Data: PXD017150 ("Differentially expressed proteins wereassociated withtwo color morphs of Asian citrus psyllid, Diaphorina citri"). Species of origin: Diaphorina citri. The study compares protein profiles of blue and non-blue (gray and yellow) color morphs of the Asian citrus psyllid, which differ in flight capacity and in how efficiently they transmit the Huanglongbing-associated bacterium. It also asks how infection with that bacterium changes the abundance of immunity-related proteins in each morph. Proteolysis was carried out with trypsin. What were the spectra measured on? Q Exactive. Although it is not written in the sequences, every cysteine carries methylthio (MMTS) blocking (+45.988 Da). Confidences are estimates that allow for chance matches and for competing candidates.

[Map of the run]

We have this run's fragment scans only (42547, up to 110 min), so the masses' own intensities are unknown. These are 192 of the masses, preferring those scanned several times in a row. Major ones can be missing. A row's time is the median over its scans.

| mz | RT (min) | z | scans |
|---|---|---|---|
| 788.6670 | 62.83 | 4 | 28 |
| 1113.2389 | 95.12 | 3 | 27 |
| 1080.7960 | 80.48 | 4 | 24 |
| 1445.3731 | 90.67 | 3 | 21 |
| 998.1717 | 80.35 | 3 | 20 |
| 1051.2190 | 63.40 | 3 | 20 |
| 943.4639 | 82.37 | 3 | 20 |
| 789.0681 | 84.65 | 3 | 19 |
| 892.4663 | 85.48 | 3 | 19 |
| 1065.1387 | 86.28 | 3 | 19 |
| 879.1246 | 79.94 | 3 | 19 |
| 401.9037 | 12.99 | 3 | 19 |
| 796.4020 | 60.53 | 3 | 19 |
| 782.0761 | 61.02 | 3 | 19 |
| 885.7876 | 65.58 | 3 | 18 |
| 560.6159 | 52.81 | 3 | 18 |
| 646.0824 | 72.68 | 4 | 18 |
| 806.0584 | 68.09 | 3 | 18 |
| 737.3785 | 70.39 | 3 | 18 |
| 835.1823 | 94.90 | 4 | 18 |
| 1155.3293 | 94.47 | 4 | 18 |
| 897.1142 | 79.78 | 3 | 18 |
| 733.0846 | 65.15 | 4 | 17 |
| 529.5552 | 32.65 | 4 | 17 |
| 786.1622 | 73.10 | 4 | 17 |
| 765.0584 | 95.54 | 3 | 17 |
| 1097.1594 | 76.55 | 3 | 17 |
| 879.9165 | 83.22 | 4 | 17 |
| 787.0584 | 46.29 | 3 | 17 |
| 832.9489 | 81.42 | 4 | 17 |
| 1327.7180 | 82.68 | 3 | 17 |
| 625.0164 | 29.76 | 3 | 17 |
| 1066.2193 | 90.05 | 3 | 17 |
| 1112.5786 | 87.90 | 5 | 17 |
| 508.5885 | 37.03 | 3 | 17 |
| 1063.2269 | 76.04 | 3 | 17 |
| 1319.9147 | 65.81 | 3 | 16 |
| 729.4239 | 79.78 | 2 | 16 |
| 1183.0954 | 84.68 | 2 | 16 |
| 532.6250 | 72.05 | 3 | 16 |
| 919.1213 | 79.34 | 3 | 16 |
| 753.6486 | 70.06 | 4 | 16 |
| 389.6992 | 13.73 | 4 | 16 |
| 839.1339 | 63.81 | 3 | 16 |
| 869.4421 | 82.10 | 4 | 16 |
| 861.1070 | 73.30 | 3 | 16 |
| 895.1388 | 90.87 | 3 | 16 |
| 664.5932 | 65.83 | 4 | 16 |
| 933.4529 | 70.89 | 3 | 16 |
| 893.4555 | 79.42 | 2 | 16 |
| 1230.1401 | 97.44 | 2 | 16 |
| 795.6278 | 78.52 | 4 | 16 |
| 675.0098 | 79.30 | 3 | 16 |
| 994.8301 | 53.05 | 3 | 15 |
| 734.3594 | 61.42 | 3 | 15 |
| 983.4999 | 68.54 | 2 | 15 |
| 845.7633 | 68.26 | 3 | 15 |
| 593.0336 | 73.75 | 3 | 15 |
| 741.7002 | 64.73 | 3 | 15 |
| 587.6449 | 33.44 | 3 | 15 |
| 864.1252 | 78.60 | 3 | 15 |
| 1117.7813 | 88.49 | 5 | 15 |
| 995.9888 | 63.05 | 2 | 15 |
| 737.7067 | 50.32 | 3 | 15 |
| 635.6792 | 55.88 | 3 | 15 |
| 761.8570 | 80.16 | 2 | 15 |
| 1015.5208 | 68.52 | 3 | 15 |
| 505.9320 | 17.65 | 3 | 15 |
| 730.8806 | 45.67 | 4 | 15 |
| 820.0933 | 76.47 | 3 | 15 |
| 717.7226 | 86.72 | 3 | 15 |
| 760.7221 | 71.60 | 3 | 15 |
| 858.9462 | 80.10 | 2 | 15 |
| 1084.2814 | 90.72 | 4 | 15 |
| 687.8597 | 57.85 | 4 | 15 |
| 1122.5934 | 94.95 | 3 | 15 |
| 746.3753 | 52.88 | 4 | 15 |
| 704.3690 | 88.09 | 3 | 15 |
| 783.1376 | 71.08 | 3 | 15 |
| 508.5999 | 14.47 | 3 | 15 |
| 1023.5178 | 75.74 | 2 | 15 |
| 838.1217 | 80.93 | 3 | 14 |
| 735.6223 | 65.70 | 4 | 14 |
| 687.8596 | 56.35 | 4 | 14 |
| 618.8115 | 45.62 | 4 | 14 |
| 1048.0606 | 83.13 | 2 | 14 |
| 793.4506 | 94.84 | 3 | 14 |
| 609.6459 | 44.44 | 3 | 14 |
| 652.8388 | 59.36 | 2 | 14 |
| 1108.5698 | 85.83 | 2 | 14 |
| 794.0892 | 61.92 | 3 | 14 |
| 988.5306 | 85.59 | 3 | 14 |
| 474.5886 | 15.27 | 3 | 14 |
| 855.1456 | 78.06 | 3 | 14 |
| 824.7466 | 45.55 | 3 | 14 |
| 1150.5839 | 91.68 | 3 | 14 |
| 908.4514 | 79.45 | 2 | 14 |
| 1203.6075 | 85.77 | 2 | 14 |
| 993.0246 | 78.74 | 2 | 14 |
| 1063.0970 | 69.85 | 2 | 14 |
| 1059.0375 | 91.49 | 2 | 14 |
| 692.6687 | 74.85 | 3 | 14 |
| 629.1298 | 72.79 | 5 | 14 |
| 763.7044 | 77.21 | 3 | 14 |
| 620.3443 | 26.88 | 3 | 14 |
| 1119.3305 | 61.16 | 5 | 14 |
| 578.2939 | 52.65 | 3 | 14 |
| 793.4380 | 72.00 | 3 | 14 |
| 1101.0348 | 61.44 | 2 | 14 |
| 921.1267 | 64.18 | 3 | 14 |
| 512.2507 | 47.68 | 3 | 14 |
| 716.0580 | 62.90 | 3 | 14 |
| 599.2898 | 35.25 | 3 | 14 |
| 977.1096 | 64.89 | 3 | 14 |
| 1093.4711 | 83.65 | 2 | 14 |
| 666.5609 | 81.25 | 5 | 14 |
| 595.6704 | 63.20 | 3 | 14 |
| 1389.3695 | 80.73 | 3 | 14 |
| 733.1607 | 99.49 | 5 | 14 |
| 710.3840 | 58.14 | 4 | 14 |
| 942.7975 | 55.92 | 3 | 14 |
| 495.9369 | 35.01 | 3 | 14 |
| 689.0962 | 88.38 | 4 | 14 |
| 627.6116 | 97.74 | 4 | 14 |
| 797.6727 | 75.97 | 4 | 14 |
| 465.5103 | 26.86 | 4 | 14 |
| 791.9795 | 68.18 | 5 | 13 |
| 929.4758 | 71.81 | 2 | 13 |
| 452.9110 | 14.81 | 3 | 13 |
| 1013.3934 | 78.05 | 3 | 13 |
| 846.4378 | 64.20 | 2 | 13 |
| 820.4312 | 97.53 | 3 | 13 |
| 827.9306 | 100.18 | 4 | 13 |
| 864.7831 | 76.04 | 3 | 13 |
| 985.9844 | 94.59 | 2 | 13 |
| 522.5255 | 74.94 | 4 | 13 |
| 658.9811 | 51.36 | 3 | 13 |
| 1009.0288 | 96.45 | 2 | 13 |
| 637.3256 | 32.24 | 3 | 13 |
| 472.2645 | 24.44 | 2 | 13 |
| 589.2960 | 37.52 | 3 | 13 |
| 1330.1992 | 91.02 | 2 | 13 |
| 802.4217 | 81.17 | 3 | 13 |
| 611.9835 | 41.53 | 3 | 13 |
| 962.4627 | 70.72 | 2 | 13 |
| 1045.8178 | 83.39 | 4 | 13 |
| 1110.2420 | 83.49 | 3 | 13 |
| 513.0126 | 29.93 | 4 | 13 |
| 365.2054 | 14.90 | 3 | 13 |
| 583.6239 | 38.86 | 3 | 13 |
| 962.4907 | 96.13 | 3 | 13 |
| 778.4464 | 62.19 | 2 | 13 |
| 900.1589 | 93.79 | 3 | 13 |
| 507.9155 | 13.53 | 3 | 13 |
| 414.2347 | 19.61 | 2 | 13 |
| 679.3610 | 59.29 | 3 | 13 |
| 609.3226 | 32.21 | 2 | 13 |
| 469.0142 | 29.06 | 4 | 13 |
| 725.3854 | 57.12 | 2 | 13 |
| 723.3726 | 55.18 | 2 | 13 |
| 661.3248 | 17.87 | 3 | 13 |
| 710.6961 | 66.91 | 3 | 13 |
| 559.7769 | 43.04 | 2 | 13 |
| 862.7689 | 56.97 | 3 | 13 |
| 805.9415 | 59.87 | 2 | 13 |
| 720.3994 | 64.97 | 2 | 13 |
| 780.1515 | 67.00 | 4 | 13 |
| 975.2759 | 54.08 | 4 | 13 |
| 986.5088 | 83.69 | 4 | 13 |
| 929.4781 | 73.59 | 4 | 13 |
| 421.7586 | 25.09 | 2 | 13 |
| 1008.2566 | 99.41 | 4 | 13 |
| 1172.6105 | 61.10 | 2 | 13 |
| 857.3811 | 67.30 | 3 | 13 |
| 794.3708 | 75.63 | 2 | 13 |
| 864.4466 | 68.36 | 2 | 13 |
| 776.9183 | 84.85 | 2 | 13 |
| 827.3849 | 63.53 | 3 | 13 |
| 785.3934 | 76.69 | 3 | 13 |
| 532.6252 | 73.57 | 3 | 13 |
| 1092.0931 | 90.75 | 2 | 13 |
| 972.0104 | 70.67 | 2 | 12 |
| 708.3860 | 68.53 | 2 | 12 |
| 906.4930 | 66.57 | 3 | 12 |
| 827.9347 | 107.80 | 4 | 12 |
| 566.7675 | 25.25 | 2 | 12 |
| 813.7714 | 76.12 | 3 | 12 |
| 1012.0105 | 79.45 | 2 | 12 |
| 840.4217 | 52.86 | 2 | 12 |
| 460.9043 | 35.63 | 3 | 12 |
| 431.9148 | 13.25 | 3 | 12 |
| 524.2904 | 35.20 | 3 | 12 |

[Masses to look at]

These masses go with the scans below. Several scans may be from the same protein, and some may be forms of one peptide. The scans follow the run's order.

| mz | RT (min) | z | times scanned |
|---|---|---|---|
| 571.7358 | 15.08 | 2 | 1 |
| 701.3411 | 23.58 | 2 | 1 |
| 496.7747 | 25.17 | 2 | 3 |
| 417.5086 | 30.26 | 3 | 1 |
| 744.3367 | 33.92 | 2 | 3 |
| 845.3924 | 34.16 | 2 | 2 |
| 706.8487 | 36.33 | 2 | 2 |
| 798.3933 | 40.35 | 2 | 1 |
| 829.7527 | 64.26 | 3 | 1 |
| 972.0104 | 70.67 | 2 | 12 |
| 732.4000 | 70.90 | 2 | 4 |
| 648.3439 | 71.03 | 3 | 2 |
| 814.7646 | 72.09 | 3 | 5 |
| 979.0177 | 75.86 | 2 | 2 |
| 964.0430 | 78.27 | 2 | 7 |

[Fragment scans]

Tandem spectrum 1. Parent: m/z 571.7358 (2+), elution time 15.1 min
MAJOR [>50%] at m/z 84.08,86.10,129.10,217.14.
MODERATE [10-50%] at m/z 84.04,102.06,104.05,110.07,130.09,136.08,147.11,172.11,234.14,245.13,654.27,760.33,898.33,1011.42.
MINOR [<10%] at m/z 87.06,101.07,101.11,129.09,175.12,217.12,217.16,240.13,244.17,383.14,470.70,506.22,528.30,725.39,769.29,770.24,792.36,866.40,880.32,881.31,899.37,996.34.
Top candidate: MLEDRDCSK
P(correct): 0.99
Lower-ranked matches: none
Protein: Uncharacterized protein LOC103521004 (LOC103521004, A0A1S3DLK3)
Peak assignments: y1 = 147.11, y2 = 234.14, y3 = 383.14, y5 = 654.27, y6 = 769.29, y7 = 898.33, y8 = 1011.42, y8 2+ = 506.22, b2 = 245.13, b6 = 760.33, b8 = 996.34, y1-H2O = 129.10, y1-NH3 = 130.09, y2-NH3 = 217.12, y7-H2O = 880.32, y7-NH3 = 881.31, a2 = 217.14, immonium E-H2O = 84.04, immonium K-NH3 = 84.08, immonium L/I = 86.10, immonium K = 101.11, immonium E = 102.06, immonium M = 104.05

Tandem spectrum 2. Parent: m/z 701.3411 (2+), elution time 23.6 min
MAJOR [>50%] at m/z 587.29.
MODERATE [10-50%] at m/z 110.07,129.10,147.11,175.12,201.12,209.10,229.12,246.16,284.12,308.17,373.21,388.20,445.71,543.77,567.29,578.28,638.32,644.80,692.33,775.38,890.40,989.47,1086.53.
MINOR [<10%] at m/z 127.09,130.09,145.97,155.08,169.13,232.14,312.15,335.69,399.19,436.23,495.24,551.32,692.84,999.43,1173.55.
Top candidate: IDSPVDHATAYGR
P(correct): 0.99
Lower-ranked matches: none
Protein: Glyoxalase domain-containing protein 4 (LOC103508248, A0A1S4EAF3)
Peak assignments: y1 = 175.12, y2 = 232.14, y5 = 567.29, y6 = 638.32, y7 = 775.38, y7 2+ = 388.20, y8 = 890.40, y8 2+ = 445.71, y9 = 989.47, y9 2+ = 495.24, y10 = 1086.53, y10 2+ = 543.77, y11 = 1173.55, y11 2+ = 587.29, y12 2+ = 644.80, b2 = 229.12, y11-H2O 2+ = 578.28, a2 = 201.12, prec-H2O 2+ = 692.33, internal-HA = 209.10, internal-PVD = 312.15, internal-DSPV = 399.19, immonium H = 110.07

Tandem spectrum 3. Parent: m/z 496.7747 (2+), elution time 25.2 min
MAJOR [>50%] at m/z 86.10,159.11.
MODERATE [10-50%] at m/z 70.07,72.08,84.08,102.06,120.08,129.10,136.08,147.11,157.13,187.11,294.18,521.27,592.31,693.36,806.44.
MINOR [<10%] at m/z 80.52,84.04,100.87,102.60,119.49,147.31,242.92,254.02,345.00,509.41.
Top candidate: SVLTAPGGYK
P(correct): 0.99
Lower-ranked matches: none
Protein: Glyoxalase domain-containing protein 4 (LOC103508248, A0A1S4EAF3)
Peak assignments: y1 = 147.11, y5 = 521.27, y6 = 592.31, y7 = 693.36, y8 = 806.44, b2 = 187.11, y1-H2O = 129.10, a2 = 159.11, immonium P = 70.07, immonium V = 72.08, immonium K-NH3 = 84.08, immonium L/I = 86.10, immonium Y = 136.08

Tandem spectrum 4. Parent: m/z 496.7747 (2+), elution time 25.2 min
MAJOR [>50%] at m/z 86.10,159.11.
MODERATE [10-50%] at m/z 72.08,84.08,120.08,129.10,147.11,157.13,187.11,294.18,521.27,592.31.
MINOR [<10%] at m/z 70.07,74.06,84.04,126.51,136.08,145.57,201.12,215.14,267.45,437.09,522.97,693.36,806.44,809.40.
The same precursor as scan 3 and at about the same time. Shared peaks include that scan's b2, y1, y5, y6, y7 and y8.
Top candidate: SVLTAPGGYK
P(correct): 0.99
Lower-ranked matches: none
Protein: Glyoxalase domain-containing protein 4 (LOC103508248, A0A1S4EAF3)
Peak assignments: y1 = 147.11, y5 = 521.27, y6 = 592.31, y7 = 693.36, y8 = 806.44, b2 = 187.11, y1-H2O = 129.10, a2 = 159.11, internal-LT = 215.14, immonium P = 70.07, immonium V = 72.08, immonium T = 74.06, immonium K-NH3 = 84.08, immonium L/I = 86.10, immonium Y = 136.08

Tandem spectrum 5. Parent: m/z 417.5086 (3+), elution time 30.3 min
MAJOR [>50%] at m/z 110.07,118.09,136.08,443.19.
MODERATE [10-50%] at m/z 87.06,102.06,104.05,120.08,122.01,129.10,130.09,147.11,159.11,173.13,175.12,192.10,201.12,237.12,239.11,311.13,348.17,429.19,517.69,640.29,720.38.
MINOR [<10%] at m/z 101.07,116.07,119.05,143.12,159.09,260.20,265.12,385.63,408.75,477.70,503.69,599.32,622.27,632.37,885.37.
Top candidate: YTHTHMNCVV
P(correct): 0.99
Lower-ranked matches: none
Protein: Uncharacterized protein LOC103521004 (LOC103521004, A0A1S3DLK3)
Peak assignments: y1 = 118.09, b2 = 265.12, b5 = 640.29, b7 = 885.37, b7 2+ = 443.19, b8 2+ = 517.69, b5-H2O = 622.27, a2 = 237.12, internal-TH = 239.11, immonium N = 87.06, immonium M = 104.05, immonium H = 110.07, immonium Y = 136.08

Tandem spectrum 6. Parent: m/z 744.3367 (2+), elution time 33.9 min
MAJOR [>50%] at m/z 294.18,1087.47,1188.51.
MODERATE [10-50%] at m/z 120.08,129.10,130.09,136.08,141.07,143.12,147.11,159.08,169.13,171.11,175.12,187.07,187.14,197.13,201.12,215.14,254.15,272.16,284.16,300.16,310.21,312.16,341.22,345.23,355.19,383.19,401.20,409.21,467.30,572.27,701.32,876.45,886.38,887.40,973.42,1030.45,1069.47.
Top candidate: ADLTGGSGQEYDFK
P(correct): 0.99
Lower-ranked matches: none
Protein: Uncharacterized protein LOC103521004 (LOC103521004, A0A1S3DLK3)
Peak assignments: y1 = 147.11, y2 = 294.18, y3 = 409.21, y4 = 572.27, y5 = 701.32, y7 = 886.38, y8 = 973.42, y9 = 1030.45, y10 = 1087.47, y11 = 1188.51, b2 = 187.07, b3 = 300.16, b4 = 401.20, y1-H2O = 129.10, y1-NH3 = 130.09, y10-H2O = 1069.47, b4-H2O = 383.19, a2 = 159.08, a3 = 272.16, internal-LT-CO = 187.14, internal-LT-H2O = 197.13, internal-LT = 215.14, immonium F = 120.08, immonium Y = 136.08

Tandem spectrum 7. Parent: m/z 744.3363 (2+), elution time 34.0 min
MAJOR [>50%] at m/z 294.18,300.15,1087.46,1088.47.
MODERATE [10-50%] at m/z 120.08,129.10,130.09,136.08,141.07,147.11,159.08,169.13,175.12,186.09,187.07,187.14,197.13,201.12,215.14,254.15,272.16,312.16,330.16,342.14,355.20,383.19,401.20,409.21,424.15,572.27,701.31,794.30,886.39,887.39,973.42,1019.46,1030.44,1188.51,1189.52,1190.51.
Same precursor as scan 6 and at about the same time. Shared peaks include that scan's y3, y4, y5, y7, y8, y9, y10 and y11.
Top candidate: ADLTGGSGQEYDFK
P(correct): 0.99
Lower-ranked matches: none
Protein: Uncharacterized protein LOC103521004 (LOC103521004, A0A1S3DLK3)
Peak assignments: y1 = 147.11, y2 = 294.18, y3 = 409.21, y4 = 572.27, y5 = 701.31, y7 = 886.39, y8 = 973.42, y9 = 1030.44, y10 = 1087.46, y11 = 1188.51, b2 = 187.07, b3 = 300.15, b4 = 401.20, y1-H2O = 129.10, y1-NH3 = 130.09, b4-H2O = 383.19, a2 = 159.08, a3 = 272.16, internal-GQ = 186.09, internal-LT-CO = 187.14, internal-LT-H2O = 197.13, internal-LT = 215.14, internal-DLT-H2O = 312.16, internal-DLT = 330.16, immonium F = 120.08, immonium Y = 136.08, y7 iso1 = 887.39, y10 iso1 = 1088.47, y11 iso1 = 1189.52

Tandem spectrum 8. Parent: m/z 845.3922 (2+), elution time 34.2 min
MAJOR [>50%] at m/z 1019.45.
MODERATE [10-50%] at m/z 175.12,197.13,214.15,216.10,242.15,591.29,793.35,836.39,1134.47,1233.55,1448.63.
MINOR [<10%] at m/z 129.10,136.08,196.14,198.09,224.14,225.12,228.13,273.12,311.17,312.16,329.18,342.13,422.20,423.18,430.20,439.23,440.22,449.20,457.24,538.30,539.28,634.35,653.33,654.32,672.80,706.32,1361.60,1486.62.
Top candidate: QLSQVDPESDAMVDR
P(correct): 0.99
Lower-ranked matches: none
Protein: Glyoxalase domain-containing protein 4 (LOC103508248, A0A1S4EAF3)
Peak assignments: y1 = 175.12, y5 = 591.29, y6 = 706.32, y7 = 793.35, y9 = 1019.45, y10 = 1134.47, y11 = 1233.55, y12 = 1361.60, y13 = 1448.63, b2 = 242.15, b3 = 329.18, b4 = 457.24, y2-NH3 = 273.12, b2-H2O = 224.14, b2-NH3 = 225.12, b3-H2O = 311.17, b3-NH3 = 312.16, b4-H2O = 439.23, b4-NH3 = 440.22, b5-H2O = 538.30, b5-NH3 = 539.28, b6-H2O = 653.33, a2 = 214.15, prec-H2O 2+ = 836.39, internal-SQ-H2O = 198.09, internal-SQ = 216.10, internal-QV = 228.13, internal-DPE = 342.13, internal-SQVD = 430.20

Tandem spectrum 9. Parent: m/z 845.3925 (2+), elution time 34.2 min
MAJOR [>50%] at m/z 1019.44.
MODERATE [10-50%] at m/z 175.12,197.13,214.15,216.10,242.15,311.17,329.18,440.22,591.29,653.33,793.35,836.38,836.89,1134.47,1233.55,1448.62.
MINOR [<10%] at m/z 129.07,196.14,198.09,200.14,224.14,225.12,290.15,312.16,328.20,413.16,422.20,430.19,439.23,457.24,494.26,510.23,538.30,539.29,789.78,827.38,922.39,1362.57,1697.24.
The same precursor as scan 8 and at about the same time. The peaks in common include that scan's b4, y1, y5, y7, y9, y10, y11 and y13.
Top candidate: QLSQVDPESDAMVDR
P(correct): 0.99
Lower-ranked matches: none
Protein: Glyoxalase domain-containing protein 4 (LOC103508248, A0A1S4EAF3)
Peak assignments: y1 = 175.12, y2 = 290.15, y5 = 591.29, y7 = 793.35, y8 = 922.39, y9 = 1019.44, y9 2+ = 510.23, y10 = 1134.47, y11 = 1233.55, y13 = 1448.62, b2 = 242.15, b3 = 329.18, b4 = 457.24, b2-H2O = 224.14, b2-NH3 = 225.12, b3-H2O = 311.17, b3-NH3 = 312.16, b4-H2O = 439.23, b4-NH3 = 440.22, b5-H2O = 538.30, b5-NH3 = 539.29, b6-H2O = 653.33, a2 = 214.15, prec-H2O 2+ = 836.38, internal-SQ-H2O = 198.09, internal-SQ = 216.10, internal-SQVD = 430.19, prec-H2O 2+ iso1 = 836.89

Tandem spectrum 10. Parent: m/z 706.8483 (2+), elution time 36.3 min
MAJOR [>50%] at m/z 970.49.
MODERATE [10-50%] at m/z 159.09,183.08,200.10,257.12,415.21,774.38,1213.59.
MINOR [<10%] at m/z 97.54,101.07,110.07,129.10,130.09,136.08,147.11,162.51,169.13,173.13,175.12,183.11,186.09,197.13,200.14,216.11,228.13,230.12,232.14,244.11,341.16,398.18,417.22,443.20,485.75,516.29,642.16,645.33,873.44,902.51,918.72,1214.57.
Top candidate: AQGWPVEEVGQGR
P(correct): 0.99
Lower-ranked matches: none
Protein: Glyoxalase domain-containing protein 4 (LOC103508248, A0A1S4EAF3)
Peak assignments: y1 = 175.12, y2 = 232.14, y4 = 417.22, y5 = 516.29, y6 = 645.33, y7 = 774.38, y8 = 873.44, y9 = 970.49, y9 2+ = 485.75, y11 = 1213.59, b2 = 200.10, b3 = 257.12, b4 = 443.20, b2-NH3 = 183.08, a4 = 415.21, internal-PV-CO = 169.13, internal-QG = 186.09, internal-PV = 197.13, internal-GW-CO = 216.11, internal-GW = 244.11, internal-GWP = 341.16, immonium Q = 101.07, immonium W = 159.09

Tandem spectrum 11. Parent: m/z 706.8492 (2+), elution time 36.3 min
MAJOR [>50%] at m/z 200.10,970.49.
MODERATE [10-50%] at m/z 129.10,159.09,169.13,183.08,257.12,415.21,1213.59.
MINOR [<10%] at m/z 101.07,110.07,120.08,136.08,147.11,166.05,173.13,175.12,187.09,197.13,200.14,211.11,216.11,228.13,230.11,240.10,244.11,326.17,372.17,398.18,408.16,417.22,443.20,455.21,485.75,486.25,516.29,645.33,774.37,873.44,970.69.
Same precursor as scan 10 and at about the same time. Shared peaks include that scan's y4, y5, y6, y7, y8, y9, y9 2+ and y11.
Top candidate: AQGWPVEEVGQGR
P(correct): 0.99
Lower-ranked matches: none
Protein: Glyoxalase domain-containing protein 4 (LOC103508248, A0A1S4EAF3)
Peak assignments: y1 = 175.12, y4 = 417.22, y5 = 516.29, y6 = 645.33, y7 = 774.37, y8 = 873.44, y9 = 970.49, y9 2+ = 485.75, y11 = 1213.59, b2 = 200.10, b3 = 257.12, b4 = 443.20, b2-NH3 = 183.08, b3-NH3 = 240.10, a4 = 415.21, internal-PV-CO = 169.13, internal-PV = 197.13, internal-GW-CO = 216.11, internal-GW = 244.11, internal-PVE = 326.17, internal-QGW = 372.17, internal-PVEE = 455.21, immonium Q = 101.07, immonium W = 159.09

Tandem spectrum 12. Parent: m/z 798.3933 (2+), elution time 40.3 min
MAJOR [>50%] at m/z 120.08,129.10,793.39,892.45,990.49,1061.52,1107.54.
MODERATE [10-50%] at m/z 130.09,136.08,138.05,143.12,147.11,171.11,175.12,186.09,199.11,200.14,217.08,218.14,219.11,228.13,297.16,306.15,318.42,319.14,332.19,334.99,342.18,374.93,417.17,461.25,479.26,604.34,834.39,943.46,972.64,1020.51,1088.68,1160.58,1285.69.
Top candidate: AVGNFSQVNAEFGQK
P(correct): 0.99
Lower-ranked matches: none
Protein: Catalase-like (LOC103512632, A0A1S3D6R6)
Peak assignments: y1 = 147.11, y3 = 332.19, y4 = 479.26, y8 = 892.45, y9 = 1020.51, y10 = 1107.54, b2 = 171.11, b3 = 228.13, b4 = 342.18, y1-H2O = 129.10, y1-NH3 = 130.09, y4-H2O = 461.25, a2 = 143.12, a3 = 200.14, internal-NA = 186.09, internal-GNF = 319.14, immonium F = 120.08

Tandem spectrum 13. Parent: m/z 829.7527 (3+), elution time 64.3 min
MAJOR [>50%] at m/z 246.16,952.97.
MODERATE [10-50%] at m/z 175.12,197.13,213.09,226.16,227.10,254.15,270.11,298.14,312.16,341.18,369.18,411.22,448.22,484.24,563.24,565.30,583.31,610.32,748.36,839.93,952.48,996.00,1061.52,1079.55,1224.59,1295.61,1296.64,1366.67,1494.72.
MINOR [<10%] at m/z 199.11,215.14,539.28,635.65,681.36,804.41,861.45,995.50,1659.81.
Top candidate: LTDPGVPEALQAAYAELGKN[Deamidated]SDAR
P(correct): 0.99
Lower-ranked matches: none
Protein: Uncharacterized protein LOC103521004 (LOC103521004, A0A1S3DLK3)
Peak assignments: y1 = 175.12, y2 = 246.16, y4 = 448.22, y5 = 563.24, y7 = 748.36, y8 = 861.45, y10 = 1061.52, y11 = 1224.59, y12 = 1295.61, y13 = 1366.67, y14 = 1494.72, y15 2+ = 804.41, y16 2+ = 839.93, y18 2+ = 952.97, y21 2+ = 1079.55, b2 = 215.14, b5 = 484.24, b6 = 583.31, b2-H2O = 197.13, b3-H2O = 312.16, b6-H2O = 565.30, internal-PE-CO = 199.11, internal-DP = 213.09, internal-PE = 227.10, internal-PGV = 254.15, internal-DPG = 270.11, internal-PEA = 298.14, internal-DPGV = 369.18, internal-PEAL = 411.22, internal-PEALQA = 610.32

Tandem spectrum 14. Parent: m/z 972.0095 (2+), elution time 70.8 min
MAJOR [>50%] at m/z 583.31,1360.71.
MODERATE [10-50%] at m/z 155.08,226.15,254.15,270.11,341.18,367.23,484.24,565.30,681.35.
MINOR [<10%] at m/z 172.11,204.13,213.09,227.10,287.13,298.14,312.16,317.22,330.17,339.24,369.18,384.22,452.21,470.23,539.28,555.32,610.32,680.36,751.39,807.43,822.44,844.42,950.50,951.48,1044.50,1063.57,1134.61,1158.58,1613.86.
Compared with scan 13, the neutral mass is about 544.23 Da lighter. Recurring here: scan 13's b5 and b6. Moved by the same mass, divided by the ion's charge: that scan's y8 to 317.22 (y3 here), y12 to 751.39 (y7 here), y13 to 822.44 (y8 here), y14 to 950.50 (y9 here), y21 2+ to 807.43 (y16 2+ here).
Top candidate: LTDPGVPEALQAAYAELGK
P(correct): 0.99
Lower-ranked matches: none
Protein: Uncharacterized protein LOC103521004 (LOC103521004, A0A1S3DLK3)
Peak assignments: y2 = 204.13, y3 = 317.22, y7 = 751.39, y8 = 822.44, y9 = 950.50, y10 = 1063.57, y11 = 1134.61, y13 = 1360.71, y16 = 1613.86, y16 2+ = 807.43, b3 = 330.17, b5 = 484.24, b6 = 583.31, b7 = 680.36, b3-H2O = 312.16, b6-H2O = 565.30, a6 = 555.32, internal-PG = 155.08, internal-DP = 213.09, internal-PE = 227.10, internal-PGV = 254.15, internal-DPG = 270.11, internal-PEA = 298.14, internal-DPGV = 369.18, internal-PEALQ = 539.28, internal-PEALQA = 610.32

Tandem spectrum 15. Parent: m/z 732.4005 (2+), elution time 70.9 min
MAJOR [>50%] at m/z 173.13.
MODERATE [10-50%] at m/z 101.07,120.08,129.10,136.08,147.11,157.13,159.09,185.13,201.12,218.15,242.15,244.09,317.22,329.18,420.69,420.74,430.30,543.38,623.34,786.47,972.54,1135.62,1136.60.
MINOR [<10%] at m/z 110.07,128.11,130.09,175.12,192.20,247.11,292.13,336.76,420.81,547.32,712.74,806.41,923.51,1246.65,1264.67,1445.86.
Top candidate: SIQYWNELLGLK
P(correct): 0.99
Lower-ranked matches: none
Protein: Glyoxalase domain-containing protein 4 (LOC103508248, A0A1S4EAF3)
Peak assignments: y1 = 147.11, y3 = 317.22, y4 = 430.30, y5 = 543.38, y7 = 786.47, y8 = 972.54, y9 = 1135.62, b2 = 201.12, b3 = 329.18, y1-H2O = 129.10, y1-NH3 = 130.09, y10-NH3 = 1246.65, y10-H2O 2+ = 623.34, a2 = 173.13, internal-IQ = 242.15, internal-NE = 244.09, internal-QY = 292.13, immonium Q = 101.07, immonium Y = 136.08, immonium W = 159.09

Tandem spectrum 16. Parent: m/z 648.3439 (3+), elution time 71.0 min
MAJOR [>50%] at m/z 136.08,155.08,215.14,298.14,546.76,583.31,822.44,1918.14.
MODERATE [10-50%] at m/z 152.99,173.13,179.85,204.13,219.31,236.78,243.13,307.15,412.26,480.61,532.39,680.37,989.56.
The same neutral mass as scan 14, at another charge and at about the same time. The peaks in common include scan 14's b6, b7, y2 and y8.
Top candidate: LTDPGVPEALQAAYAELGK
P(correct): 0.90
Lower-ranked matches: none
Protein: Uncharacterized protein LOC103521004 (LOC103521004, A0A1S3DLK3)
Peak assignments: y2 = 204.13, y8 = 822.44, b2 = 215.14, b6 = 583.31, b7 = 680.37, internal-PEA = 298.14, immonium Y = 136.08

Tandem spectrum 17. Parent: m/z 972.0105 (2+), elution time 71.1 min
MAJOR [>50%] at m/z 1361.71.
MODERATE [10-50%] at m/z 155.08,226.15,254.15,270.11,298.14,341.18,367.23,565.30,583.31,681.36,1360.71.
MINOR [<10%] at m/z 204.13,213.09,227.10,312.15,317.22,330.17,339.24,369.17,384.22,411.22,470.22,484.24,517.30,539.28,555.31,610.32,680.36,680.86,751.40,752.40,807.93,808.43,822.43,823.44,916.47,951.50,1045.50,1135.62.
Same precursor as scan 14 and at about the same time. Recurring here: scan 14's b5, b6, b7, y2, y3, y7, y8 and y13.
Top candidate: LTDPGVPEALQAAYAELGK
P(correct): 0.99
Lower-ranked matches: none
Protein: Uncharacterized protein LOC103521004 (LOC103521004, A0A1S3DLK3)
Peak assignments: y2 = 204.13, y3 = 317.22, y5 = 517.30, y7 = 751.40, y8 = 822.43, y13 = 1360.71, y13 2+ = 680.86, b3 = 330.17, b5 = 484.24, b6 = 583.31, b7 = 680.36, b3-H2O = 312.15, b6-H2O = 565.30, a6 = 555.31, internal-PGV = 254.15, internal-DPG = 270.11, internal-PEA = 298.14, internal-DPGV = 369.17, internal-PEAL = 411.22, internal-PEALQ = 539.28, internal-PEALQA = 610.32, y8 iso1 = 823.44

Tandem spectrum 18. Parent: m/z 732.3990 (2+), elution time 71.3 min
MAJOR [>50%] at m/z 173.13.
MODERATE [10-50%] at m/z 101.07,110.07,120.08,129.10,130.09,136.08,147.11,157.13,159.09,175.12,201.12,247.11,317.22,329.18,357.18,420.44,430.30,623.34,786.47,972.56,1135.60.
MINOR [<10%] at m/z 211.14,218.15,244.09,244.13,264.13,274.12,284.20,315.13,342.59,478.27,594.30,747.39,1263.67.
The same precursor as scan 15 and at about the same time. Recurring here: that scan's b2, b3, y1, y3, y4, y7, y8 and y9.
Top candidate: SIQYWNELLGLK
P(correct): 0.99
Lower-ranked matches: none
Protein: Glyoxalase domain-containing protein 4 (LOC103508248, A0A1S4EAF3)
Peak assignments: y1 = 147.11, y3 = 317.22, y4 = 430.30, y7 = 786.47, y8 = 972.56, y9 = 1135.60, y10 = 1263.67, b2 = 201.12, b3 = 329.18, y1-H2O = 129.10, y1-NH3 = 130.09, y8-NH3 2+ = 478.27, y10-H2O 2+ = 623.34, a2 = 173.13, internal-NE = 244.09, internal-LLG = 284.20, internal-NEL = 357.18, immonium Q = 101.07, immonium Y = 136.08, immonium W = 159.09

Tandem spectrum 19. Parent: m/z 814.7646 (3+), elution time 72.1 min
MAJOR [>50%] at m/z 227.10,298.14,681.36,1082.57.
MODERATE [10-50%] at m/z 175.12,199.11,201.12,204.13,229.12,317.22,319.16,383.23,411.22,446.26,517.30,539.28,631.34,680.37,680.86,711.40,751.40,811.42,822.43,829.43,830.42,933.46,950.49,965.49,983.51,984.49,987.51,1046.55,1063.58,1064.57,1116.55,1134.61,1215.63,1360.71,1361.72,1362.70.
Against scan 16, this peptide measures about 499.26 Da heavier. Recurring here: scan 16's y2 and y8. Shifted by that mass: that scan's b6 to 1082.57 (b10 here).
Top candidate: EELKLTDPGVPEALQAAYAELGK
P(correct): 0.99
Lower-ranked matches: none
Protein: Uncharacterized protein LOC103521004 (LOC103521004, A0A1S3DLK3)
Peak assignments: y2 = 204.13, y3 = 317.22, y4 = 446.26, y5 = 517.30, y6 = 680.37, y7 = 751.40, y8 = 822.43, y9 = 950.49, y10 = 1063.58, y11 = 1134.61, y13 = 1360.71, y13 2+ = 680.86, b7 = 829.43, b9 = 983.51, b10 = 1082.57, y9-NH3 = 933.46, y10-NH3 = 1046.55, b7-H2O = 811.42, b9-H2O = 965.49, b10-H2O = 1064.57, internal-PE-CO = 199.11, internal-PE = 227.10, internal-PEA = 298.14, internal-PEAL = 411.22, internal-PEALQ = 539.28, y13 2+ iso1 = 681.36, y13 iso1 = 1361.72

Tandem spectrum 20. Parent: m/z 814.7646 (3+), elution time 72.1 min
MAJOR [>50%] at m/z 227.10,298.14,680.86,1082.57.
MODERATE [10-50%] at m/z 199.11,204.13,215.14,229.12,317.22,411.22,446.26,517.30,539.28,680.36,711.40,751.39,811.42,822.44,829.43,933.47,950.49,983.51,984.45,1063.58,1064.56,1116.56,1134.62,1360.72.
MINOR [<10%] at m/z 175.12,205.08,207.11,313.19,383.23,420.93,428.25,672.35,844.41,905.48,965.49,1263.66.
The same precursor as scan 19 and at about the same time. The peaks in common include that scan's y6, y7, y8, y9, y10, y11, y13 and y13 2+.
Top candidate: EELKLTDPGVPEALQAAYAELGK
P(correct): 0.99
Lower-ranked matches: none
Protein: Uncharacterized protein LOC103521004 (LOC103521004, A0A1S3DLK3)
Peak assignments: y2 = 204.13, y3 = 317.22, y4 = 446.26, y5 = 517.30, y6 = 680.36, y7 = 751.39, y8 = 822.44, y9 = 950.49, y10 = 1063.58, y11 = 1134.62, y12 = 1263.66, y13 = 1360.72, y13 2+ = 680.86, b7 = 829.43, b9 = 983.51, b10 = 1082.57, y4-H2O = 428.25, y9-NH3 = 933.47, y13-NH3 2+ = 672.35, b7-H2O = 811.42, b9-H2O = 965.49, b10-H2O = 1064.56, internal-PE-CO = 199.11, internal-LT = 215.14, internal-PE = 227.10, internal-PEA = 298.14, internal-ALQ = 313.19, internal-PEAL = 411.22, internal-PEALQ = 539.28

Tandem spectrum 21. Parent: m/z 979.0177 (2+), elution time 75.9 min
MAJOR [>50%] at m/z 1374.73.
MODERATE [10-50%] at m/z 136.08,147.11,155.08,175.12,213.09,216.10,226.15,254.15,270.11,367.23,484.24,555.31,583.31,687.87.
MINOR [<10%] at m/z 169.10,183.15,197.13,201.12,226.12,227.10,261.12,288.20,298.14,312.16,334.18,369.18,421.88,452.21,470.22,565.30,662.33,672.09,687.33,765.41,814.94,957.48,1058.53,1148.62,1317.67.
Top candidate: LTDPGVPEALQAAYAE[Methyl]LGK
P(correct): 0.35
Lower-ranked matches: something unlisted (prob. 0.65)
Protein: Uncharacterized protein LOC103521004 (LOC103521004, A0A1S3DLK3), if the peptide is right
Peak assignments: y1 = 147.11, y7 = 765.41, y11 = 1148.62, y13 = 1374.73, y13 2+ = 687.87, b5 = 484.24, b6 = 583.31, b2-H2O = 197.13, b3-H2O = 312.16, b6-H2O = 565.30, a6 = 555.31, internal-PG = 155.08, internal-DP = 213.09, internal-PE = 227.10, internal-PGV = 254.15, internal-DPG = 270.11, internal-PEA = 298.14, internal-DPGV = 369.18, immonium Y = 136.08

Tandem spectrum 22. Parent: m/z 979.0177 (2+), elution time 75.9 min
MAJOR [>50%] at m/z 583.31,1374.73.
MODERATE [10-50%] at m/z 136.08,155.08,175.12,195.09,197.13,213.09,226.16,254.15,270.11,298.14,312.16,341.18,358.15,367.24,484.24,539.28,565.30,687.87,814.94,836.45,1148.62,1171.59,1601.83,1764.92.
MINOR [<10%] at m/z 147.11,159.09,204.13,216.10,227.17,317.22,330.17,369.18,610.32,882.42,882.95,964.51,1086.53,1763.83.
Against scan 16, the neutral mass is about 14.01 Da heavier. Shared peaks include that scan's b6 and y2. Moved by the same mass: scan 16's y8 to 836.45.
Top candidate: LTDPGVPEALQAAYAE[Methyl]LGK
P(correct): 0.85
Lower-ranked matches: something unlisted (prob. 0.15)
Protein: Uncharacterized protein LOC103521004 (LOC103521004, A0A1S3DLK3)
Peak assignments: y1 = 147.11, y2 = 204.13, y3 = 317.22, y8 = 836.45, y9 = 964.51, y11 = 1148.62, y13 = 1374.73, y13 2+ = 687.87, b3 = 330.17, b5 = 484.24, b6 = 583.31, b2-H2O = 197.13, b3-H2O = 312.16, b6-H2O = 565.30, internal-PG = 155.08, internal-DP = 213.09, internal-PGV = 254.15, internal-DPG = 270.11, internal-PEA = 298.14, internal-DPGV = 369.18, internal-PEALQ = 539.28, internal-PEALQA = 610.32, immonium Y = 136.08

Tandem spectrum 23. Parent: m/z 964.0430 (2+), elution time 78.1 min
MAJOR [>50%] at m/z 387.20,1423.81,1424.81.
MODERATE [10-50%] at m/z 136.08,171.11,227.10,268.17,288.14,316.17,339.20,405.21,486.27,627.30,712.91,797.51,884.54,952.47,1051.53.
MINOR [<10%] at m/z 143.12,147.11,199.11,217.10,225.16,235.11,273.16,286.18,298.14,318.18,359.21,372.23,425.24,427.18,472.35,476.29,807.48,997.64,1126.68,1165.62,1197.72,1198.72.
Top candidate: VAFSVPEAELSPIDVLIK
P(correct): 0.99
Lower-ranked matches: none
Protein: Glyoxalase domain-containing protein 4 (LOC103508248, A0A1S4EAF3)
Peak assignments: y1 = 147.11, y4 = 472.35, y7 = 797.51, y8 = 884.54, y9 = 997.64, y10 = 1126.68, y11 = 1197.72, y13 = 1423.81, b2 = 171.11, b3 = 318.18, b4 = 405.21, b4-H2O = 387.20, b5-H2O = 486.27, a2 = 143.12, internal-PE-CO = 199.11, internal-FS-H2O = 217.10, internal-PE = 227.10, internal-FS = 235.11, internal-PEA = 298.14, internal-PIDV = 425.24, internal-PEAE = 427.18, internal-PEAELS = 627.30, y13 iso1 = 1424.81

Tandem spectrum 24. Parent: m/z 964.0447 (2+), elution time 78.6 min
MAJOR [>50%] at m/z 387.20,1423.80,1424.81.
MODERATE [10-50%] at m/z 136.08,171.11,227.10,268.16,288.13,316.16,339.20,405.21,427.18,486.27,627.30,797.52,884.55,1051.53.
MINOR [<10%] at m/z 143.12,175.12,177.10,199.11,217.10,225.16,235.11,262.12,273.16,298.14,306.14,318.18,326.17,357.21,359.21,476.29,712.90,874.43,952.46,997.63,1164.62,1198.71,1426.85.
Same precursor as scan 23. Recurring here: that scan's b2, b3, b4, y7, y8, y9 and y13.
Top candidate: VAFSVPEAELSPIDVLIK
P(correct): 0.90
Lower-ranked matches: none
Protein: Glyoxalase domain-containing protein 4 (LOC103508248, A0A1S4EAF3)
Peak assignments: y7 = 797.52, y8 = 884.55, y9 = 997.63, y13 = 1423.80, b2 = 171.11, b3 = 318.18, b4 = 405.21, b4-H2O = 387.20, b5-H2O = 486.27, a2 = 143.12, internal-AFS-H2O = 288.13, internal-PEA = 298.14, internal-AFS = 306.14, internal-VPE = 326.17, internal-PEAE = 427.18, internal-PEAELS = 627.30, y13 iso1 = 1424.81

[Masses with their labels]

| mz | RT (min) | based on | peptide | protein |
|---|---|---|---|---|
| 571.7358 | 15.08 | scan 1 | MLEDRDCSK | Uncharacterized protein LOC103521004 (A0A1S3DLK3) |
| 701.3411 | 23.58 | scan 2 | IDSPVDHATAYGR | Glyoxalase domain-containing protein 4 (A0A1S4EAF3) |
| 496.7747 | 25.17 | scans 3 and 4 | SVLTAPGGYK | Glyoxalase domain-containing protein 4 (A0A1S4EAF3) |
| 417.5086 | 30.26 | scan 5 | YTHTHMNCVV | Uncharacterized protein LOC103521004 (A0A1S3DLK3) |
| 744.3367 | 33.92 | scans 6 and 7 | ADLTGGSGQEYDFK | Uncharacterized protein LOC103521004 (A0A1S3DLK3) |
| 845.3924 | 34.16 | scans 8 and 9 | QLSQVDPESDAMVDR | Glyoxalase domain-containing protein 4 (A0A1S4EAF3) |
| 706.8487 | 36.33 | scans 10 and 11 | AQGWPVEEVGQGR | Glyoxalase domain-containing protein 4 (A0A1S4EAF3) |
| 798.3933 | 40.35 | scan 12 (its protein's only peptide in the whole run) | AVGNFSQVNAEFGQK | Catalase-like (A0A1S3D6R6) (rests on one peptide) |
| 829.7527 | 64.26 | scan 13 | LTDPGVPEALQAAYAELGKN[Deamidated]SDAR | Uncharacterized protein LOC103521004 (A0A1S3DLK3) |
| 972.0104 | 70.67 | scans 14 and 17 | LTDPGVPEALQAAYAELGK | Uncharacterized protein LOC103521004 (A0A1S3DLK3) |
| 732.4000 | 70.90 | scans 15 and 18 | SIQYWNELLGLK | Glyoxalase domain-containing protein 4 (A0A1S4EAF3) |
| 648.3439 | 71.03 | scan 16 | LTDPGVPEALQAAYAELGK | Uncharacterized protein LOC103521004 (A0A1S3DLK3) |
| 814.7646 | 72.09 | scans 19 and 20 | EELKLTDPGVPEALQAAYAELGK | Uncharacterized protein LOC103521004 (A0A1S3DLK3) |
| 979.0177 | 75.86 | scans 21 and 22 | LTDPGVPEALQAAYAE[Methyl]LGK | Uncharacterized protein LOC103521004 (A0A1S3DLK3) |
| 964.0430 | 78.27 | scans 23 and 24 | VAFSVPEAELSPIDVLIK | Glyoxalase domain-containing protein 4 (A0A1S4EAF3) |

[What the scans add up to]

- Scans 1, 5, 6, 7, 13, 14, 16, 17, 19, 20 and 22: 6 peptides of Uncharacterized protein LOC103521004 (LOC103521004, A0A1S3DLK3). These scans cover residues 29-56, 68-90 and 116-125 of its 125 residues. Scan 21 may belong here too.
- Scans 2, 3, 4, 8, 9, 10, 11, 15, 18, 23 and 24: 6 peptides of Glyoxalase domain-containing protein 4 (LOC103508248, A0A1S4EAF3). These scans cover residues 59-81, 109-120, 145-175 and 219-233 of its 245 residues.